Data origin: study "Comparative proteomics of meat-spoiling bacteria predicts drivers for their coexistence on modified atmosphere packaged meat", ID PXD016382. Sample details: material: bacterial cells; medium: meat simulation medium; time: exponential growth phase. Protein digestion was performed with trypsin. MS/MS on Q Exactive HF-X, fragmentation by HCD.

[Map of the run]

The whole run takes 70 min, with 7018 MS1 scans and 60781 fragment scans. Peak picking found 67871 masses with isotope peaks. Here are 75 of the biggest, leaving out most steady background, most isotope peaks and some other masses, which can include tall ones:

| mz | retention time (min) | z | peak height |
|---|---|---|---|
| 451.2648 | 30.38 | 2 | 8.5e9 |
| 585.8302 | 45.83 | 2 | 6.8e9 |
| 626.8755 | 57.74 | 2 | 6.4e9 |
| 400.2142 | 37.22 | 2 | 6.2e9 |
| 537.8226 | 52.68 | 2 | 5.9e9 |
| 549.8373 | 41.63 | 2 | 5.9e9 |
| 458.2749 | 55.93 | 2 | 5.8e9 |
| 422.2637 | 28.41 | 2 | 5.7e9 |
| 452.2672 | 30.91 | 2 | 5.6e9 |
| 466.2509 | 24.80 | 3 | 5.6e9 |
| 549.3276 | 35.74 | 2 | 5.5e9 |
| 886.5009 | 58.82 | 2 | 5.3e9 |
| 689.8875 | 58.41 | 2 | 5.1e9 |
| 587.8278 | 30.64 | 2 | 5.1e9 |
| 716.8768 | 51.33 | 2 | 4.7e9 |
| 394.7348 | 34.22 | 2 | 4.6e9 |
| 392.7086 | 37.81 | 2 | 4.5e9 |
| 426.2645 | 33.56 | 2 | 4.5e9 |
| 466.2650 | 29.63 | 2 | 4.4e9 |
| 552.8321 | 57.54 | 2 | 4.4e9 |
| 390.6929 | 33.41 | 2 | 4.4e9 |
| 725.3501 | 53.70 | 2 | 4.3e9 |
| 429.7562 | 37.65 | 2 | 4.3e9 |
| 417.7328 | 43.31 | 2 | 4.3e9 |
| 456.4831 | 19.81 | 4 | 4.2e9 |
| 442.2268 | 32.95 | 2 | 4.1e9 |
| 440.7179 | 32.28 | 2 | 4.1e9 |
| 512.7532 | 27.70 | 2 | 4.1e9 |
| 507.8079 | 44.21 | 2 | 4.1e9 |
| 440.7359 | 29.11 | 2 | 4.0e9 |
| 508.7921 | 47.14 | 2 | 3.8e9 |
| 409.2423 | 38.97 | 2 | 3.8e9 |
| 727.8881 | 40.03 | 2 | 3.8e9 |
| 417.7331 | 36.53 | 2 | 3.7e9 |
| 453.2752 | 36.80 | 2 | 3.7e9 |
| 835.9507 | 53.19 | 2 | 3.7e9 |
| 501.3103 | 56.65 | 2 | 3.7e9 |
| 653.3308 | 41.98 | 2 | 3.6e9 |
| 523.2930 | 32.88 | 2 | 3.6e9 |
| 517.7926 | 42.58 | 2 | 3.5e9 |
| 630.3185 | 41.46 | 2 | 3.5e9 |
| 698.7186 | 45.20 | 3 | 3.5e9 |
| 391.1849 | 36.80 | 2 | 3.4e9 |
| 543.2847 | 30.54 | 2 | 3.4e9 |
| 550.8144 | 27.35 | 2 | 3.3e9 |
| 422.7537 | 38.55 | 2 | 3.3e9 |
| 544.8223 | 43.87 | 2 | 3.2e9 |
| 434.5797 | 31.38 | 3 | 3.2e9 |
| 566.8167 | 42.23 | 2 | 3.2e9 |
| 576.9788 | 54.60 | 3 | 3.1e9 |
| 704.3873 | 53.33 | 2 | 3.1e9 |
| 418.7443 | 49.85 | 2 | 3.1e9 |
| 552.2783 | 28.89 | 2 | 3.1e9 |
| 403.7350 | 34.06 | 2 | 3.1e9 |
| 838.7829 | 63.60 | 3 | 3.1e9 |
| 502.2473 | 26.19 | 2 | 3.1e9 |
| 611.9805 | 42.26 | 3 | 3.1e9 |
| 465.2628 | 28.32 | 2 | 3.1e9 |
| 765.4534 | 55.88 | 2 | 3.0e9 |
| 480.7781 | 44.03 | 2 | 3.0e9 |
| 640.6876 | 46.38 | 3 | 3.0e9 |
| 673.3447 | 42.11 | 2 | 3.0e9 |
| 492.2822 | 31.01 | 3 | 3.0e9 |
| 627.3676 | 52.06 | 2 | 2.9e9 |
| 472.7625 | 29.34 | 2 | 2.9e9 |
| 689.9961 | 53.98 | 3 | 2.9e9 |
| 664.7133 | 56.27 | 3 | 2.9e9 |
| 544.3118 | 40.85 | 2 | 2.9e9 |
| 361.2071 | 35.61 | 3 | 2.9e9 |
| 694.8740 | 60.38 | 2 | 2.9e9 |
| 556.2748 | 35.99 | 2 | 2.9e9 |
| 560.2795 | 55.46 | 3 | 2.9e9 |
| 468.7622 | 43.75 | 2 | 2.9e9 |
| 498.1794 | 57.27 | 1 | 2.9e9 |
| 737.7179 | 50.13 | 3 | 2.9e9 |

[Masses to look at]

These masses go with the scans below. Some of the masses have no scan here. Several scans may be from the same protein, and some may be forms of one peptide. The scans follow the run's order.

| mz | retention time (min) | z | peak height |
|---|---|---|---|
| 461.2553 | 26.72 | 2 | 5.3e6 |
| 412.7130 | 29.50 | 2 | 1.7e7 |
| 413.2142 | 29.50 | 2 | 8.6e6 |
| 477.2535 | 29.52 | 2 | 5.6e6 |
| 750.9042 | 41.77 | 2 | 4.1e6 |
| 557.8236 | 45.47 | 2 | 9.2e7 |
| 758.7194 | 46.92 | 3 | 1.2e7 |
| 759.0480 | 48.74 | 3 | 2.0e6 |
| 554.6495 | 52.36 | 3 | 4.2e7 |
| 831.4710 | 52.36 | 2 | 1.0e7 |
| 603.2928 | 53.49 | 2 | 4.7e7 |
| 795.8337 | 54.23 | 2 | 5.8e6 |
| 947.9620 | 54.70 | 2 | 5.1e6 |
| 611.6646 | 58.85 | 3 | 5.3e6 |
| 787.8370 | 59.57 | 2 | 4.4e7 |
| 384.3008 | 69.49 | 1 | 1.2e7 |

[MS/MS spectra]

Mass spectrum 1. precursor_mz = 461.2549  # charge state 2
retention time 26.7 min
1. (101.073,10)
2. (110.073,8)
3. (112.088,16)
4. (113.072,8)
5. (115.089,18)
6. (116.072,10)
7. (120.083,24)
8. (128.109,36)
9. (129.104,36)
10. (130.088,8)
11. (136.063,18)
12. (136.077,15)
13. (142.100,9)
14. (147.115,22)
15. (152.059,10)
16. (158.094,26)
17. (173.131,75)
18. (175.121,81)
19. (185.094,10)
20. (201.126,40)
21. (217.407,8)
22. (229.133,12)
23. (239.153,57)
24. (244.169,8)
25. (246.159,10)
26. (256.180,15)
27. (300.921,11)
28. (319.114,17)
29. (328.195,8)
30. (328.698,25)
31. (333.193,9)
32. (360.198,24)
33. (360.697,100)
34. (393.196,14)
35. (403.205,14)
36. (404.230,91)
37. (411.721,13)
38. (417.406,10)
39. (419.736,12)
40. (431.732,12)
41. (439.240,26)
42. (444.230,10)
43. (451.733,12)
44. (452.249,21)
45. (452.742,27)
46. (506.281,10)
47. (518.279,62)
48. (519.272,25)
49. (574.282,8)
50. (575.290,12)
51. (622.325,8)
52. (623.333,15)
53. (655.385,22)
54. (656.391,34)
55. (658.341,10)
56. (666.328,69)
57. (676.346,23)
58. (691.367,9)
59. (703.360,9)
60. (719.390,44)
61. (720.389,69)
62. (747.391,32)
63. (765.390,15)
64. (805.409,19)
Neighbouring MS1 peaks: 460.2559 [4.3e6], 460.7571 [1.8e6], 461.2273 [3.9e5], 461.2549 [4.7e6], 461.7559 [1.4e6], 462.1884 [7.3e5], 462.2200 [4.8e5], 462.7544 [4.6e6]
Fragment annotation:
112.09 → immonium R-NH3
120.08 → immonium F
158.09 → y1-NH3
175.12 → y1
229.13 → y2-NH3
239.15 → b2-NH3
246.16 → y2
256.18 → b2
403.21 → y7-NH3²⁺
404.23 → y4
411.72 → y7²⁺
452.25 → precursor-H2O²⁺
452.74 → precursor-NH3²⁺
518.28 → b4
658.34 → b6-H2O
666.33 → y6
676.35 → b6
719.39 → a7
747.39 → b7
805.41 → y7-NH3
Peptide matches:
1. VRFDGTAR: 99%

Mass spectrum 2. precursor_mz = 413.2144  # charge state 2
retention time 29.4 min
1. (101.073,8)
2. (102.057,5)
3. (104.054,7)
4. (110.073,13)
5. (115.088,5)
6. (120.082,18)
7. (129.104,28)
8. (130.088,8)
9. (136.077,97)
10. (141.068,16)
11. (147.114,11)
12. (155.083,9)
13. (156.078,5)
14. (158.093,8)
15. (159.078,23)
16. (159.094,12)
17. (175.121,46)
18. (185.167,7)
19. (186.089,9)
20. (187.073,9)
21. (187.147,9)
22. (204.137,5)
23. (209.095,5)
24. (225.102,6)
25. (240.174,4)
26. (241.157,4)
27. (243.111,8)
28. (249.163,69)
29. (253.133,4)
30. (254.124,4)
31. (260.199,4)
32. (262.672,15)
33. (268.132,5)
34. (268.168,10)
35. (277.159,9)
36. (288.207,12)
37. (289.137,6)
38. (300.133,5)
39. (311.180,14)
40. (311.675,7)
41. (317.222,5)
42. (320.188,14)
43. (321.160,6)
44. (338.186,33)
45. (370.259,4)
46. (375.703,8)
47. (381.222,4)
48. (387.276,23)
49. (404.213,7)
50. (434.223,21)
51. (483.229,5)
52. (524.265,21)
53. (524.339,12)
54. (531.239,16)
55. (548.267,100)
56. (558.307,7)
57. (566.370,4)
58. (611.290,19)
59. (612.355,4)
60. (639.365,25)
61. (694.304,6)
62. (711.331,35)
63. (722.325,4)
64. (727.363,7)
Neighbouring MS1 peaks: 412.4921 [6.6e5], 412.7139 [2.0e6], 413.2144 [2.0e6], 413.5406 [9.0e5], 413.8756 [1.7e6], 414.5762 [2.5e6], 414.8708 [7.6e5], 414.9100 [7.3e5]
Fragment annotation:
104.05 → immonium M
136.08 → immonium Y
158.09 → y1-NH3
175.12 → y1
243.11 → internal-NGA
249.16 → a2
277.16 → b2
289.14 → y2-NH3
434.22 → y4
531.24 → y5-NH3
548.27 → y5
694.30 → y6-NH3
711.33 → y6
Peptide matches:
1. LYNGAMR picked at isotope +1: 95%

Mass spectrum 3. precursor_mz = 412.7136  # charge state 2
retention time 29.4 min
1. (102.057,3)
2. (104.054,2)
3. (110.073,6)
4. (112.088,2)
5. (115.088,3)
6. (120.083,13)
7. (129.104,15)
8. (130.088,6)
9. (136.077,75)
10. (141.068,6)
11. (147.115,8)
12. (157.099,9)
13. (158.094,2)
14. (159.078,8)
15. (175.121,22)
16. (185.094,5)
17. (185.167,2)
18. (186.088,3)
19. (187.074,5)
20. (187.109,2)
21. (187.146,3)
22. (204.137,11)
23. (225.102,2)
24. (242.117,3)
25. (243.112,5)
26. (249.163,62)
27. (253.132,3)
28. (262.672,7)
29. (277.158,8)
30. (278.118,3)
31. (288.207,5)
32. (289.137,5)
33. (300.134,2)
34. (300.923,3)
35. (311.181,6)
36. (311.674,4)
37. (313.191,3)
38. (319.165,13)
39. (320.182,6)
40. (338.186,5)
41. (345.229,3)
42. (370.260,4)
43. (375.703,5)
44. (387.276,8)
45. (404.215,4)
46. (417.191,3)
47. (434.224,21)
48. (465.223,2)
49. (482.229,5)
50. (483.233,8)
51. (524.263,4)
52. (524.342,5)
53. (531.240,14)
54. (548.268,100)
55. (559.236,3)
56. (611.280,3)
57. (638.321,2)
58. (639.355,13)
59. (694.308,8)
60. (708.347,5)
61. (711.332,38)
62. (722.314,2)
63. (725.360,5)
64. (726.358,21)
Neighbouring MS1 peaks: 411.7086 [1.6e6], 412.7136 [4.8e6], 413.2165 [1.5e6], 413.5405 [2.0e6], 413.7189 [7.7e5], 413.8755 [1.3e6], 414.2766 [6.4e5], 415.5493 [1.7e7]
Fragment annotation:
104.05 → immonium M
112.09 → immonium R-NH3
136.08 → immonium Y
158.09 → y1-NH3
175.12 → y1
243.11 → internal-NGA
249.16 → a2
277.16 → b2
278.12 → internal-YN
289.14 → y2-NH3
434.22 → y4
531.24 → y5-NH3
548.27 → y5
694.31 → y6-NH3
711.33 → y6
Peptide matches:
1. LYNGAMR: 75%

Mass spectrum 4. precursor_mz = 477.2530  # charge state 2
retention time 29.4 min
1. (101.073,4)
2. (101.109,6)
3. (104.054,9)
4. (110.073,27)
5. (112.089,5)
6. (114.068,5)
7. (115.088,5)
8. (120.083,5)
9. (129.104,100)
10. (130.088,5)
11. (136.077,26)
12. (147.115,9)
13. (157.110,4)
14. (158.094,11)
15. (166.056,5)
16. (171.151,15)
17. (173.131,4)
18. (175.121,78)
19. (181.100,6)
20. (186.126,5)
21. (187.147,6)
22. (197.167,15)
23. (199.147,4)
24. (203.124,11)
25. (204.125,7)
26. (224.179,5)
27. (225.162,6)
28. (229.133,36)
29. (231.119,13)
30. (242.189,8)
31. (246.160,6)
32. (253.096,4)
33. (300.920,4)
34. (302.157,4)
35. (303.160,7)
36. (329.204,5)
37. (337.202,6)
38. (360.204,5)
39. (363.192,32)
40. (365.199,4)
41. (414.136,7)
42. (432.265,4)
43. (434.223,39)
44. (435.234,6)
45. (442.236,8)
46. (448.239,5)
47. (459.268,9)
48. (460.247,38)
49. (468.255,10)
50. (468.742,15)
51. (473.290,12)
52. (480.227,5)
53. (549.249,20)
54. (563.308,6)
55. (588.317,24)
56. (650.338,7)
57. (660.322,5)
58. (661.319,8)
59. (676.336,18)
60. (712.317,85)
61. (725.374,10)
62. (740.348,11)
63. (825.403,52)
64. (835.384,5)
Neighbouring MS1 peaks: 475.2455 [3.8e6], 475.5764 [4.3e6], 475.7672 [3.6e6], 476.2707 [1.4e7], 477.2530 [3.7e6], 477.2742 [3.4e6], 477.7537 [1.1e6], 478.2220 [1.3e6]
Fragment annotation:
101.11 → a1
104.05 → immonium M
112.09 → immonium R-NH3
136.08 → immonium Y
157.11 → y1-H2O
158.09 → y1-NH3
175.12 → y1
224.18 → b2-H2O
225.16 → b2-NH3
242.19 → b2
434.22 → y4
468.74 → precursor-NH3²⁺
549.25 → y5
712.32 → y6
825.40 → y7
Peptide matches:
1. KLYN[+0.9840]GAMR: 99%

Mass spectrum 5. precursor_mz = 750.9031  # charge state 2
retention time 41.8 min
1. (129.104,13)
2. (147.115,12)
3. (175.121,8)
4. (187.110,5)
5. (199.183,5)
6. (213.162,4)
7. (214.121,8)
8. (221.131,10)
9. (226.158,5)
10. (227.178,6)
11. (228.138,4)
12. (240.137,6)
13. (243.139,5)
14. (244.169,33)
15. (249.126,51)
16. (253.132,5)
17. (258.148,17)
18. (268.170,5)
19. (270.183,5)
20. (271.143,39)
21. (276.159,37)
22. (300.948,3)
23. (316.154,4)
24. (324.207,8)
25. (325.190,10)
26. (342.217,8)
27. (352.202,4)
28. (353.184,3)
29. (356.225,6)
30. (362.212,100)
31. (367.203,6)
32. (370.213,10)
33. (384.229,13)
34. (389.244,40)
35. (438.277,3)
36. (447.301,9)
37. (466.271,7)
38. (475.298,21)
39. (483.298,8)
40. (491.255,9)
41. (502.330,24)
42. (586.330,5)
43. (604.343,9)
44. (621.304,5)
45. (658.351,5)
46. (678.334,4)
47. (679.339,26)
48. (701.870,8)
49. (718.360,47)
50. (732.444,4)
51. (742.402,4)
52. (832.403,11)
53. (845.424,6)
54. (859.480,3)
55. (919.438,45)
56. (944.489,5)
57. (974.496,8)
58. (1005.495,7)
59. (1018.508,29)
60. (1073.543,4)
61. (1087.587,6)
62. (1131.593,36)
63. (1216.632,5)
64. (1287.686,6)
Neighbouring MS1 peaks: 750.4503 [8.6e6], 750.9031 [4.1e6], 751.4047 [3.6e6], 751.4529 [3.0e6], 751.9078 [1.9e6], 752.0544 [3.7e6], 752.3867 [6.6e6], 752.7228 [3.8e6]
Fragment annotation:
175.12 → y1
214.12 → b2
253.13 → b3-H2O
270.18 → internal-GVL
271.14 → b3
342.22 → a4
352.20 → b4-H2O
353.18 → b4-NH3
370.21 → b4
384.23 → internal-NGVL
466.27 → b5-NH3
483.30 → b5
621.30 → y5
718.36 → y6
832.40 → y7
919.44 → y8
1018.51 → y9
1131.59 → y10
1287.69 → y12
Peptide matches:
1. VNGVLVSNPPYGER: 99%

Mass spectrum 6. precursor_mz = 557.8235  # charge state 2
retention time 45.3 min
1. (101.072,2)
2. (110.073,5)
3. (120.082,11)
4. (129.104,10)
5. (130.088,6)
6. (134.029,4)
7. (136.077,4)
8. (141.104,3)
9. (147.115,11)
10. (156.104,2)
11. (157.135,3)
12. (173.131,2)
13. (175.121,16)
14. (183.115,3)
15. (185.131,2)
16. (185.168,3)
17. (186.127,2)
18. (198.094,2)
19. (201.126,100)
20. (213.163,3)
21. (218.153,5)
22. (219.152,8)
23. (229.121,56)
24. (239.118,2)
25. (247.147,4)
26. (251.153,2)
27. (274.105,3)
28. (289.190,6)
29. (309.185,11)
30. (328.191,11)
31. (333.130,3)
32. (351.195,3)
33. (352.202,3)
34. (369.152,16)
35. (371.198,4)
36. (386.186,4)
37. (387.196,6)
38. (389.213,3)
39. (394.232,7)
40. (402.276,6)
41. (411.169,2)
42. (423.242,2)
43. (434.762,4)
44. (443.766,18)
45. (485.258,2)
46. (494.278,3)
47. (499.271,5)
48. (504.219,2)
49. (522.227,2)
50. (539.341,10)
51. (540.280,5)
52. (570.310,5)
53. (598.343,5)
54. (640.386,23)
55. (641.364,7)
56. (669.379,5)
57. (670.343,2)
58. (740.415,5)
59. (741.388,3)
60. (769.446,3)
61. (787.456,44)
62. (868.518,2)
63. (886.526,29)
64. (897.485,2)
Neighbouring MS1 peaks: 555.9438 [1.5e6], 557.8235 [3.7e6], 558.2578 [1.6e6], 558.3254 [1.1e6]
Fragment annotation:
110.07 → immonium H
120.08 → immonium F
129.10 → y1-H2O
130.09 → y1-NH3
147.12 → y1
157.14 → internal-LA-CO
185.13 → internal-LA
185.17 → internal-IV-CO
201.13 → a2
213.16 → internal-IV
218.15 → y2
219.15 → internal-VF-CO
229.12 → b2
239.12 → internal-TH
247.15 → internal-VF
251.15 → internal-HL
289.19 → y3
328.19 → b3
352.20 → internal-THL
386.19 → internal-FTH
394.23 → y7²⁺
402.28 → y4
423.24 → internal-THLA
434.76 → y8-H2O²⁺
443.77 → y8²⁺
485.26 → internal-VFTH
499.27 → internal-FTHL
539.34 → y5
640.39 → y6
769.45 → y7-H2O
787.46 → y7
868.52 → y8-H2O
886.53 → y8
Peptide matches:
1. DIVFTHLAAK: 99%

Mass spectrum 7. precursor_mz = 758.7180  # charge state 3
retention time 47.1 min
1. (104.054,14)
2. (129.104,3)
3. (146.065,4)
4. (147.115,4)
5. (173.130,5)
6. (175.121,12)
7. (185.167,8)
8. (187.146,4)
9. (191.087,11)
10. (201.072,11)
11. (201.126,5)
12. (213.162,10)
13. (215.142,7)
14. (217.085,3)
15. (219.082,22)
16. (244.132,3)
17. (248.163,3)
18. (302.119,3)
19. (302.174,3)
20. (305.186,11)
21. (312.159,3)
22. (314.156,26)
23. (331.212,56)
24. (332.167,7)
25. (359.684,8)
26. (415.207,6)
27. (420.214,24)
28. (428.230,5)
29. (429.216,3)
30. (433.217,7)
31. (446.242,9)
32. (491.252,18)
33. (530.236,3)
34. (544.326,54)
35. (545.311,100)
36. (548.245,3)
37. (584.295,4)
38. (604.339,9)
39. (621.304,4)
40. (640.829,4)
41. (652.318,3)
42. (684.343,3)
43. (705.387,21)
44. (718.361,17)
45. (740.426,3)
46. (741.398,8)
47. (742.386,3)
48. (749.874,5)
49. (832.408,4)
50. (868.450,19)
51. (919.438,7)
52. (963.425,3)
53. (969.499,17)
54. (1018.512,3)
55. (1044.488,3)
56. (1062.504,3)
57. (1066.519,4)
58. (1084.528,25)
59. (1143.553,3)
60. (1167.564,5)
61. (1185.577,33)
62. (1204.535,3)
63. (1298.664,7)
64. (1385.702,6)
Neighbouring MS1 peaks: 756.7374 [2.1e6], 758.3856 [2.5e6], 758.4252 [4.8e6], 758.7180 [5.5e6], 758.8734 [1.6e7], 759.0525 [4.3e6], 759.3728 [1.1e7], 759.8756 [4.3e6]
Against scan 5, this peptide measures about 773.34 Da heavier. The peaks in common include scan 5's y1, y5, y6, y7, y8 and y9. Shifted by that mass: scan 5's b3 to 1044.49 (b9 here), b4 to 1143.55 (b10 here).
Fragment annotation:
175.12 → y1
302.12 → b2
359.68 → y6²⁺
621.30 → y5
718.36 → y6
742.39 → y14-NH3²⁺
832.41 → y7
919.44 → y8
1018.51 → y9
1044.49 → b9
1143.55 → b10
Peptide matches:
1. DWQTDKVNGVLVSNPPYGER: 90%

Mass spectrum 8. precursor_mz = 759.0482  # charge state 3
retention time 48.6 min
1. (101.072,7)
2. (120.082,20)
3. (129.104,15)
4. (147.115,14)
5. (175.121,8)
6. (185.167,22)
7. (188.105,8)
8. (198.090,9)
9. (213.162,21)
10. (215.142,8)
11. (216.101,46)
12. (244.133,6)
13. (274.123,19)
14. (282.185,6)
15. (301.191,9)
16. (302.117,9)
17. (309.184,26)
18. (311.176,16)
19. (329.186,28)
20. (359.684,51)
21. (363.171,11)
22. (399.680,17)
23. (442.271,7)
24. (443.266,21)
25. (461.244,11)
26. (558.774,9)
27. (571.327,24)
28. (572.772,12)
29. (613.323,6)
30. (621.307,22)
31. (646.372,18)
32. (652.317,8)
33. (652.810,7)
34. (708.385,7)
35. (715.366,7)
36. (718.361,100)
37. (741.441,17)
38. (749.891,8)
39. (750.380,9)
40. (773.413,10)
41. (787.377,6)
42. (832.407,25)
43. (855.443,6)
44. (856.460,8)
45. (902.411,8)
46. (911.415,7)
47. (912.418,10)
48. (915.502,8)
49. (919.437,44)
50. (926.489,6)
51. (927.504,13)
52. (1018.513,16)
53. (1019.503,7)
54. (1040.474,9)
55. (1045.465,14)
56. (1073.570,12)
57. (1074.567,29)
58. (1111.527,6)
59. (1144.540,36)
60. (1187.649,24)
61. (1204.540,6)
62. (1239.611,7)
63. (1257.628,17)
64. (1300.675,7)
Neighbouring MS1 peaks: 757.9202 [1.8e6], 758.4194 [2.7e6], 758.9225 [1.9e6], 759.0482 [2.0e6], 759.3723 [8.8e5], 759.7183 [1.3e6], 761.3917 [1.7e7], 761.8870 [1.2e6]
Compared with scan 7, the neutral mass is about 0.99 Da heavier. Shared peaks include that scan's b2, y1, y5, y6, y6²⁺, y7, y8 and y9. Shifted by that mass: scan 7's b9 to 1045.47, b10 to 1144.54.
Fragment annotation:
101.07 → immonium Q
175.12 → y1
274.12 → a2
302.12 → b2
359.68 → y6²⁺
572.77 → b10²⁺
621.31 → y5
718.36 → y6
832.41 → y7
902.41 → y8-NH3
919.44 → y8
1018.51 → y9
1045.47 → b9
1144.54 → b10
1239.61 → b11-H2O
1257.63 → b11
Peptide matches:
1. DWQTDKVN[+0.9840]GVLVSNPPYGER: 85%

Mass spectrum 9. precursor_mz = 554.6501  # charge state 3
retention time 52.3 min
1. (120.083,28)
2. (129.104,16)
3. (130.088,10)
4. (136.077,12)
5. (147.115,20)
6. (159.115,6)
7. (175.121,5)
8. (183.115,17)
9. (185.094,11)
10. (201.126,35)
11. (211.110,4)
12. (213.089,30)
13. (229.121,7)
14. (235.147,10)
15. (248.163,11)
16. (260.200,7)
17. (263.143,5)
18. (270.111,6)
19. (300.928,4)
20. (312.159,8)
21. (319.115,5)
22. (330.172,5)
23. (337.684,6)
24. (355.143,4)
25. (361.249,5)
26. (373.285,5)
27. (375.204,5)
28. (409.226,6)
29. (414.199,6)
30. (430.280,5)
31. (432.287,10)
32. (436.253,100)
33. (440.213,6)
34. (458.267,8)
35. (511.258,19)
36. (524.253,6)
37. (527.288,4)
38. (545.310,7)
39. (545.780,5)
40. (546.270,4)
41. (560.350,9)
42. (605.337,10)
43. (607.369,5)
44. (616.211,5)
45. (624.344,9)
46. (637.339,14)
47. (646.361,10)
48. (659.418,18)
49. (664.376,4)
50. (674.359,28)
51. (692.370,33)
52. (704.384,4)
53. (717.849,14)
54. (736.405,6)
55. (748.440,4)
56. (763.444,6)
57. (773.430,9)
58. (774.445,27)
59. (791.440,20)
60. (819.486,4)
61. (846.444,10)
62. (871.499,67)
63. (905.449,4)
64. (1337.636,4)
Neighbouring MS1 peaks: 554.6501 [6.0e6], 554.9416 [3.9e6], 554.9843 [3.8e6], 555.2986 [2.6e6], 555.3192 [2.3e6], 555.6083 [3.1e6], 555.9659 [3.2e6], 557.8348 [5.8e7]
Fragment annotation:
120.08 → immonium F
129.10 → y1-H2O
130.09 → y1-NH3
147.12 → y1
185.09 → internal-PD-CO
213.09 → internal-PD
248.16 → y2
312.16 → internal-VPD
330.17 → internal-SEL
337.68 → b6-H2O²⁺
361.25 → y3
432.29 → y4
436.25 → y8²⁺
458.27 → b4
511.26 → internal-PDVQA
560.35 → y5
605.34 → b5
624.34 → internal-PDVQAI
659.42 → y6
664.38 → a6
674.36 → b6-H2O
692.37 → b6
763.44 → a7
773.43 → b7-H2O
774.45 → y7
791.44 → b7
871.50 → y8
Peptide matches:
1. KSELFSVPDVQAITK: 99%

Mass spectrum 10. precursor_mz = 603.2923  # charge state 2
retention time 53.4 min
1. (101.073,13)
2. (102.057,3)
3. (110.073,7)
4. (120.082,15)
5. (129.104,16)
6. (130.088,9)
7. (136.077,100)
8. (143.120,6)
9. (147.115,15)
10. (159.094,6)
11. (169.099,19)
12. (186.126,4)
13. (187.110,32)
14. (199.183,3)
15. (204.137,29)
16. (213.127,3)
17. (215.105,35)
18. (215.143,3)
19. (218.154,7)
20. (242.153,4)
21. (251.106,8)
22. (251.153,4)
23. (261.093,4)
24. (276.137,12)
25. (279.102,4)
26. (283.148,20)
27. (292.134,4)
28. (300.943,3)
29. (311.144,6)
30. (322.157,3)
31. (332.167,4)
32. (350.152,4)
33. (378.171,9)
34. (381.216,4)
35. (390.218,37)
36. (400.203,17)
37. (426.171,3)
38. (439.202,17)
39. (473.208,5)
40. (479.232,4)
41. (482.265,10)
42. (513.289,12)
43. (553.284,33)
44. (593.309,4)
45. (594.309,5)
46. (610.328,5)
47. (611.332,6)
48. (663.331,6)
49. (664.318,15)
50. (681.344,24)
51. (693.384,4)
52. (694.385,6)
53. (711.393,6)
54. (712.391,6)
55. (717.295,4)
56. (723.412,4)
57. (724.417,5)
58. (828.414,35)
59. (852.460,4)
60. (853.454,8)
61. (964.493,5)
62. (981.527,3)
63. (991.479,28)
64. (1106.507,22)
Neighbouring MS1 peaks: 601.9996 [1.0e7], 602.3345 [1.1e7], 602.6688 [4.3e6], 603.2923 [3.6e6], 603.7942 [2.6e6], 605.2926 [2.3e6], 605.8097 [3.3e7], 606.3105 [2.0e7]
Fragment annotation:
101.07 → immonium Q
120.08 → immonium F
129.10 → y1-H2O
130.09 → y1-NH3
136.08 → immonium Y
147.12 → y1
159.09 → immonium W
186.13 → y2-H2O
187.11 → a2
204.14 → y2
215.11 → b2
251.11 → internal-DY-CO
276.14 → internal-FQ
279.10 → internal-DY
283.15 → internal-YF-CO
292.13 → internal-QY
311.14 → internal-YF
322.16 → internal-YW-CO
350.15 → internal-YW
378.17 → b3
390.22 → y3
426.17 → internal-DYF
439.20 → internal-YFQ
553.28 → y4
664.32 → y5-NH3
681.34 → y5
828.41 → y6
991.48 → y7
1106.51 → y8
Peptide matches:
1. VDYFQYWGK: 99%

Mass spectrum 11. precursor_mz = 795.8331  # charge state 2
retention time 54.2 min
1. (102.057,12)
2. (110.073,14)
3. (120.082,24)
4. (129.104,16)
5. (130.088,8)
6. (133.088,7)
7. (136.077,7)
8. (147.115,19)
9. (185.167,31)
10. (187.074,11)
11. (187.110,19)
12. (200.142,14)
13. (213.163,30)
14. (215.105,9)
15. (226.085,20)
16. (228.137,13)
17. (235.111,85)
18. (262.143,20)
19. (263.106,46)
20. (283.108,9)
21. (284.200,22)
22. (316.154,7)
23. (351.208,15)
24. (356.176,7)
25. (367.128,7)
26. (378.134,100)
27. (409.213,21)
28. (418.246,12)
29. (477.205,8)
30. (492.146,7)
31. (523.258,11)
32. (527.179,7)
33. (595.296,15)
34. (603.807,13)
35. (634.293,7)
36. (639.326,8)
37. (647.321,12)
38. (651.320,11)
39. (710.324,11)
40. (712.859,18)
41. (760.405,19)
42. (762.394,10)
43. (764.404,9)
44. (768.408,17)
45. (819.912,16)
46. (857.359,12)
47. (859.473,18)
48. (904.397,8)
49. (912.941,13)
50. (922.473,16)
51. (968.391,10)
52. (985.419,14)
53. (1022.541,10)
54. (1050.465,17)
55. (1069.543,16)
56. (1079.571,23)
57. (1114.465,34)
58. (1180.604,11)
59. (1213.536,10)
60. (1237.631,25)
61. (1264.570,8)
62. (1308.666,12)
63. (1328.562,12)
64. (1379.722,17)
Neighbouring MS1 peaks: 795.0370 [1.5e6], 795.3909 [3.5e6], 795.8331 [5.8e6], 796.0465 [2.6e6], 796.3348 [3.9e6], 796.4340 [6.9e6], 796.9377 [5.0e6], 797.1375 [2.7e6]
Fragment annotation:
102.06 → immonium E
120.08 → immonium F
129.10 → y1-H2O
130.09 → y1-NH3
147.12 → y1
187.11 → internal-DV-CO
215.11 → internal-DV
235.11 → a2
262.14 → y2
263.11 → b2
378.13 → b3
409.21 → y3
477.21 → b4
595.30 → y4
710.32 → y5
857.36 → y6
968.39 → y7-NH3
985.42 → y7
1050.47 → y8-CH4SO
1114.47 → y8
1213.54 → y9
1264.57 → y10-CH4SO
1328.56 → y10
Peptide matches:
1. DFDVEQM[+15.9949]DWFDK: 99%
Likely co-fragmented peptide: IVAAGTGYVLNDGSVR (2+), giving b2 213.16, b3 284.20, y4 418.25, y6 647.32, y7 760.41, y8 859.47, y9 1022.54, y11 1180.60, y12 1237.63, y13 1308.67

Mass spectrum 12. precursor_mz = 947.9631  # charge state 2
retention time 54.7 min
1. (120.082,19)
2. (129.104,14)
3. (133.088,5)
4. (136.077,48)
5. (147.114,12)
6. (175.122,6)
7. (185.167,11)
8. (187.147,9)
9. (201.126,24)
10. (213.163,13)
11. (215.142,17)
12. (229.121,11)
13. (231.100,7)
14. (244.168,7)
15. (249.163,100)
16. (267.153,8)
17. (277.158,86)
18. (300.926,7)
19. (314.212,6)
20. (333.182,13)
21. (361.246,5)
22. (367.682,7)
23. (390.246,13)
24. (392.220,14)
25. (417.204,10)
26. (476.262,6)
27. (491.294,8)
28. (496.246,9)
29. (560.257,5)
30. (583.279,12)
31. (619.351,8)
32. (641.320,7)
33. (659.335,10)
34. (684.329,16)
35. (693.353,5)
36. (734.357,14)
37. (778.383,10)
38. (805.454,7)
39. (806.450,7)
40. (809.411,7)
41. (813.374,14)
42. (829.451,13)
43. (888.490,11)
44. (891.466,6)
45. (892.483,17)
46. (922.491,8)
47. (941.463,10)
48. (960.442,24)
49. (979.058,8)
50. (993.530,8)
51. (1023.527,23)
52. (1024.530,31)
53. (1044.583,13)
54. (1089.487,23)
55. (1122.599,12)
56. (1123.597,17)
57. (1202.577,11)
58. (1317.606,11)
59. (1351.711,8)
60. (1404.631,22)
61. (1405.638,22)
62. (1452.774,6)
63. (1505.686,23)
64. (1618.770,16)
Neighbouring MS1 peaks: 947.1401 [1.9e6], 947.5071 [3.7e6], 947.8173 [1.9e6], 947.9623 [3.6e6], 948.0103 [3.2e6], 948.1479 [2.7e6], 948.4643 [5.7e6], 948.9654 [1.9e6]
Fragment annotation:
120.08 → immonium F
129.10 → y1-H2O
136.08 → immonium Y
147.11 → y1
187.15 → internal-LT-CO
201.13 → internal-DL-CO
215.14 → internal-LT
229.12 → internal-DL
231.10 → internal-ET
249.16 → a2
277.16 → b2
333.18 → y3
390.25 → b3
417.20 → internal-LTSD
491.29 → b4
496.25 → y4
583.28 → y5
684.33 → y6
693.35 → b6
806.45 → b7
813.37 → y7
960.44 → y8
1089.49 → y9
1202.58 → y10
1317.61 → y11
1404.63 → y12
1405.64 → y12 M+1
1505.69 → y13
1618.77 → y14
Peptide matches:
1. YILTSDLEFETSYGEK: 99%
Likely co-fragmented peptide: VLTETDLVMSSVNIGSTK (2+), giving b2 213.16, b3 314.21, y4 392.22, y6 619.35, b6 659.34, y8 805.45, y9 892.48, y10 1023.53, y11 1122.60

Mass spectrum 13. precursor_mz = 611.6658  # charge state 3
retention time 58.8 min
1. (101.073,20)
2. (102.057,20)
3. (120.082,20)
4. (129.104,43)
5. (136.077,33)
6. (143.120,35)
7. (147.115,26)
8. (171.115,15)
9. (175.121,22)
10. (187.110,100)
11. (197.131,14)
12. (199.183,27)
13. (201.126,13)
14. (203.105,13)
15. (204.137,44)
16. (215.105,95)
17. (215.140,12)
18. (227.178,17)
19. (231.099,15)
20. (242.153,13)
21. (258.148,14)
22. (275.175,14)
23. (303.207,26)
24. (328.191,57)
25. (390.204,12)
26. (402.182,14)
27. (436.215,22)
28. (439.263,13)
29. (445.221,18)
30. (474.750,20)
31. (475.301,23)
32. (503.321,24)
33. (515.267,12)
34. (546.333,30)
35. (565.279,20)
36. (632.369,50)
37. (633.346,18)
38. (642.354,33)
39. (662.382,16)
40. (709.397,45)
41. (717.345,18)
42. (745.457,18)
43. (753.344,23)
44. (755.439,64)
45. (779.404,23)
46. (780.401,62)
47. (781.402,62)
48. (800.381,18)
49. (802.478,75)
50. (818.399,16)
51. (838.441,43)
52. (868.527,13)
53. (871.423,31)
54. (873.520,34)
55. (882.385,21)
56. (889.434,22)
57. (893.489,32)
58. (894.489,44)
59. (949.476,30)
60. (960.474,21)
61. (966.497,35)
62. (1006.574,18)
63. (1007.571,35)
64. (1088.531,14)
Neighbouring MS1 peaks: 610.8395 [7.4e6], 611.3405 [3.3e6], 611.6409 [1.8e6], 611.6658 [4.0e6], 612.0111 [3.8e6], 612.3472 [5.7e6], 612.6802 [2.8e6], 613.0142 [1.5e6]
Fragment annotation:
102.06 → immonium E
129.10 → y1-H2O
136.08 → immonium Y
147.12 → y1
187.11 → y2-NH3
204.14 → y2
242.15 → internal-AGL
303.21 → y3
402.18 → b3
436.22 → b8-H2O²⁺
445.22 → b8²⁺
503.32 → y5
515.27 → b4
632.37 → y6
717.35 → b6
745.46 → y7
800.38 → b7-H2O
802.48 → y8
818.40 → b7
871.42 → b8-H2O
873.52 → y9
889.43 → b8
960.47 → b9
1088.53 → b11
Peptide matches:
1. TYHLMATAAAGLESLVGK: 99%

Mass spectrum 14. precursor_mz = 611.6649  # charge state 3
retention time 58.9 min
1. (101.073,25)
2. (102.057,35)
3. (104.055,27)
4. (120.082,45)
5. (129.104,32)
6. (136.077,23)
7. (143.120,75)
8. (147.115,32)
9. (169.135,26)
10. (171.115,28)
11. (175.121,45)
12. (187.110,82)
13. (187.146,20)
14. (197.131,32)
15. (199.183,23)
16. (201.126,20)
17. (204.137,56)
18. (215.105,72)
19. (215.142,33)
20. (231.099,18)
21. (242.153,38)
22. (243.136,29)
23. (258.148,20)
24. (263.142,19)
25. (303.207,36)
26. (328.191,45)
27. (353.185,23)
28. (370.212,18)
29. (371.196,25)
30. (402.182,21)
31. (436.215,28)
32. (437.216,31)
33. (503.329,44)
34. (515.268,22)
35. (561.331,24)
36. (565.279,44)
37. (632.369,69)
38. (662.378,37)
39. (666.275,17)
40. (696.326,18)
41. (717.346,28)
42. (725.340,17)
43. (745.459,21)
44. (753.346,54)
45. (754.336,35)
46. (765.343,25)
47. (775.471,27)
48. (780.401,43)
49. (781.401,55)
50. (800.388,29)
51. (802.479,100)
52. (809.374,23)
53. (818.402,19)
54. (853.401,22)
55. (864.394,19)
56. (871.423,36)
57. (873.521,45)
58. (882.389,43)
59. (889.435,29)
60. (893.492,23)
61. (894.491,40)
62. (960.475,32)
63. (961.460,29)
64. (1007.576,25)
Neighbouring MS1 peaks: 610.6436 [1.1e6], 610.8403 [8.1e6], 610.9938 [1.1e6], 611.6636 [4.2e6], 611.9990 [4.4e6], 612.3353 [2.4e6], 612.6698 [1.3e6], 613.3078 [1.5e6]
Same precursor as scan 13 and at about the same time. Recurring here: scan 13's y1, y2, y3, y5, y6, y7, y8 and y9.
Fragment annotation:
102.06 → immonium E
104.06 → immonium M
129.10 → y1-H2O
136.08 → immonium Y
147.12 → y1
187.11 → y2-NH3
204.14 → y2
242.15 → internal-AGL
303.21 → y3
371.20 → internal-AGLE
402.18 → b3
436.22 → b8-H2O²⁺
503.33 → y5
515.27 → b4
632.37 → y6
717.35 → b6
745.46 → y7
800.39 → b7-H2O
802.48 → y8
818.40 → b7
871.42 → b8-H2O
873.52 → y9
889.44 → b8
960.48 → b9
Peptide matches:
1. TYHLMATAAAGLESLVGK: 99%

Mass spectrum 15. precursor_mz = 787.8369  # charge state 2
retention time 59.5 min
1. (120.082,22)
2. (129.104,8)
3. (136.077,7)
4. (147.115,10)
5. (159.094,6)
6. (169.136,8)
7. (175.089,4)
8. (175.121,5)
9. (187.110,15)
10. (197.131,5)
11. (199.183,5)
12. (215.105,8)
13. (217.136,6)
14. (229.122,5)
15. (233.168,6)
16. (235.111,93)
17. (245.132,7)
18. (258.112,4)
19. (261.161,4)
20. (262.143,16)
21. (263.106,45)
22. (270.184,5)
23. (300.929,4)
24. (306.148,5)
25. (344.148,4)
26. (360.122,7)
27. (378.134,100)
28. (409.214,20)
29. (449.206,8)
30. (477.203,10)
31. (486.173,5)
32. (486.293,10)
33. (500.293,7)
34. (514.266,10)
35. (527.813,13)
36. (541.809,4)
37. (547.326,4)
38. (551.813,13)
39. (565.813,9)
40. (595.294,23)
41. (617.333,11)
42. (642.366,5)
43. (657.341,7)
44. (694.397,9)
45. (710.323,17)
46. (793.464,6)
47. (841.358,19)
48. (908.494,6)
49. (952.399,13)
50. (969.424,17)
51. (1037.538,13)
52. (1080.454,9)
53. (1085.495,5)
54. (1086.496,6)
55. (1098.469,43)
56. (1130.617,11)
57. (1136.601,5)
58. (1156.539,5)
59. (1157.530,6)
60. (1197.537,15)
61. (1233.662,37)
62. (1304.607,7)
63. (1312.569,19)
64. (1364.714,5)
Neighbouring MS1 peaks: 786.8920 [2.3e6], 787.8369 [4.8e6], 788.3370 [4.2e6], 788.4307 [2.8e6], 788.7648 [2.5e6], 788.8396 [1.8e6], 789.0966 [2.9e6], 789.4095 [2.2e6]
Against scan 11, this peptide measures about 15.99 Da lighter. Shared peaks include scan 11's b2, b3, b4, y1, y2, y3, y4 and y5. Moved by the same mass: that scan's y6 to 841.36, y7 to 969.42, y8 to 1098.47, y9 to 1197.54, y10 to 1312.57.
Fragment annotation:
120.08 → immonium F
129.10 → y1-H2O
147.12 → y1
159.09 → immonium W
187.11 → internal-DV-CO
215.11 → internal-DV
229.12 → internal-VE
235.11 → a2
258.11 → internal-EQ
262.14 → y2
263.11 → b2
344.15 → internal-DVE
360.12 → b3-H2O
378.13 → b3
409.21 → y3
449.21 → a4
477.20 → b4
595.29 → y4
710.32 → y5
841.36 → y6
952.40 → y7-NH3
969.42 → y7
1080.45 → y8-H2O
1098.47 → y8
1197.54 → y9
1312.57 → y10
Peptide matches:
1. DFDVEQMDWFDK: 99%

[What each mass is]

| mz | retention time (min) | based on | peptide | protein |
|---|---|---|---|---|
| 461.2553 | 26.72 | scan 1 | VRFDGTAR | Class I SAM-dependent RNA methyltransferase (A0AB35G0R3) |
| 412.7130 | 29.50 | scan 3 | LYNGAMR (uncertain) | Class I SAM-dependent RNA methyltransferase (A0AB35G0R3), if the peptide is right |
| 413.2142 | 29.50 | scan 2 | LYNGAMR picked at isotope +1 | Class I SAM-dependent RNA methyltransferase (A0AB35G0R3) |
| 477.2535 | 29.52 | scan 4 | KLYN[+0.9840]GAMR | Class I SAM-dependent RNA methyltransferase (A0AB35G0R3) |
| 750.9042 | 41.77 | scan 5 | VNGVLVSNPPYGER | Class I SAM-dependent RNA methyltransferase (A0AB35G0R3) |
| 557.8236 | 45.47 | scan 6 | DIVFTHLAAK | Class I SAM-dependent RNA methyltransferase (A0AB35G0R3) |
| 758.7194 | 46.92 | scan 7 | DWQTDKVNGVLVSNPPYGER | Class I SAM-dependent RNA methyltransferase (A0AB35G0R3) |
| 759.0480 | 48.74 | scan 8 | DWQTDKVN[+0.9840]GVLVSNPPYGER | Class I SAM-dependent RNA methyltransferase (A0AB35G0R3) |
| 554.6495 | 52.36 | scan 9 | KSELFSVPDVQAITK | Class I SAM-dependent RNA methyltransferase (A0AB35G0R3) |
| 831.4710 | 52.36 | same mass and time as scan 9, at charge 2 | KSELFSVPDVQAITK | Class I SAM-dependent RNA methyltransferase (A0AB35G0R3) |
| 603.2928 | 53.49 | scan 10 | VDYFQYWGK | Class I SAM-dependent RNA methyltransferase (A0AB35G0R3) |
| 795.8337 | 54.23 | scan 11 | DFDVEQM[+15.9949]DWFDK | Class I SAM-dependent RNA methyltransferase (A0AB35G0R3) |
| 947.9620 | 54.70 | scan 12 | YILTSDLEFETSYGEK | Class I SAM-dependent RNA methyltransferase (A0AB35G0R3) |
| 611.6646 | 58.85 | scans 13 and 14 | TYHLMATAAAGLESLVGK | Class I SAM-dependent RNA methyltransferase (A0AB35G0R3) |
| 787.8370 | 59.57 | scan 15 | DFDVEQMDWFDK | Class I SAM-dependent RNA methyltransferase (A0AB35G0R3) |
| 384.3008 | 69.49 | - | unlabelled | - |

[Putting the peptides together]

- Scans 1, 2, 4, 5, 6, 7, 8, 9, 10, 11, 12, 13, 14 and 15: 11 peptides of Class I SAM-dependent RNA methyltransferase (KII88_07510, A0AB35G0R3). These scans cover residues 4-21, 37-44, 101-115, 223-234, 281-310, 337-352 and 358-374 of its 377 residues. Scan 3 may belong here too.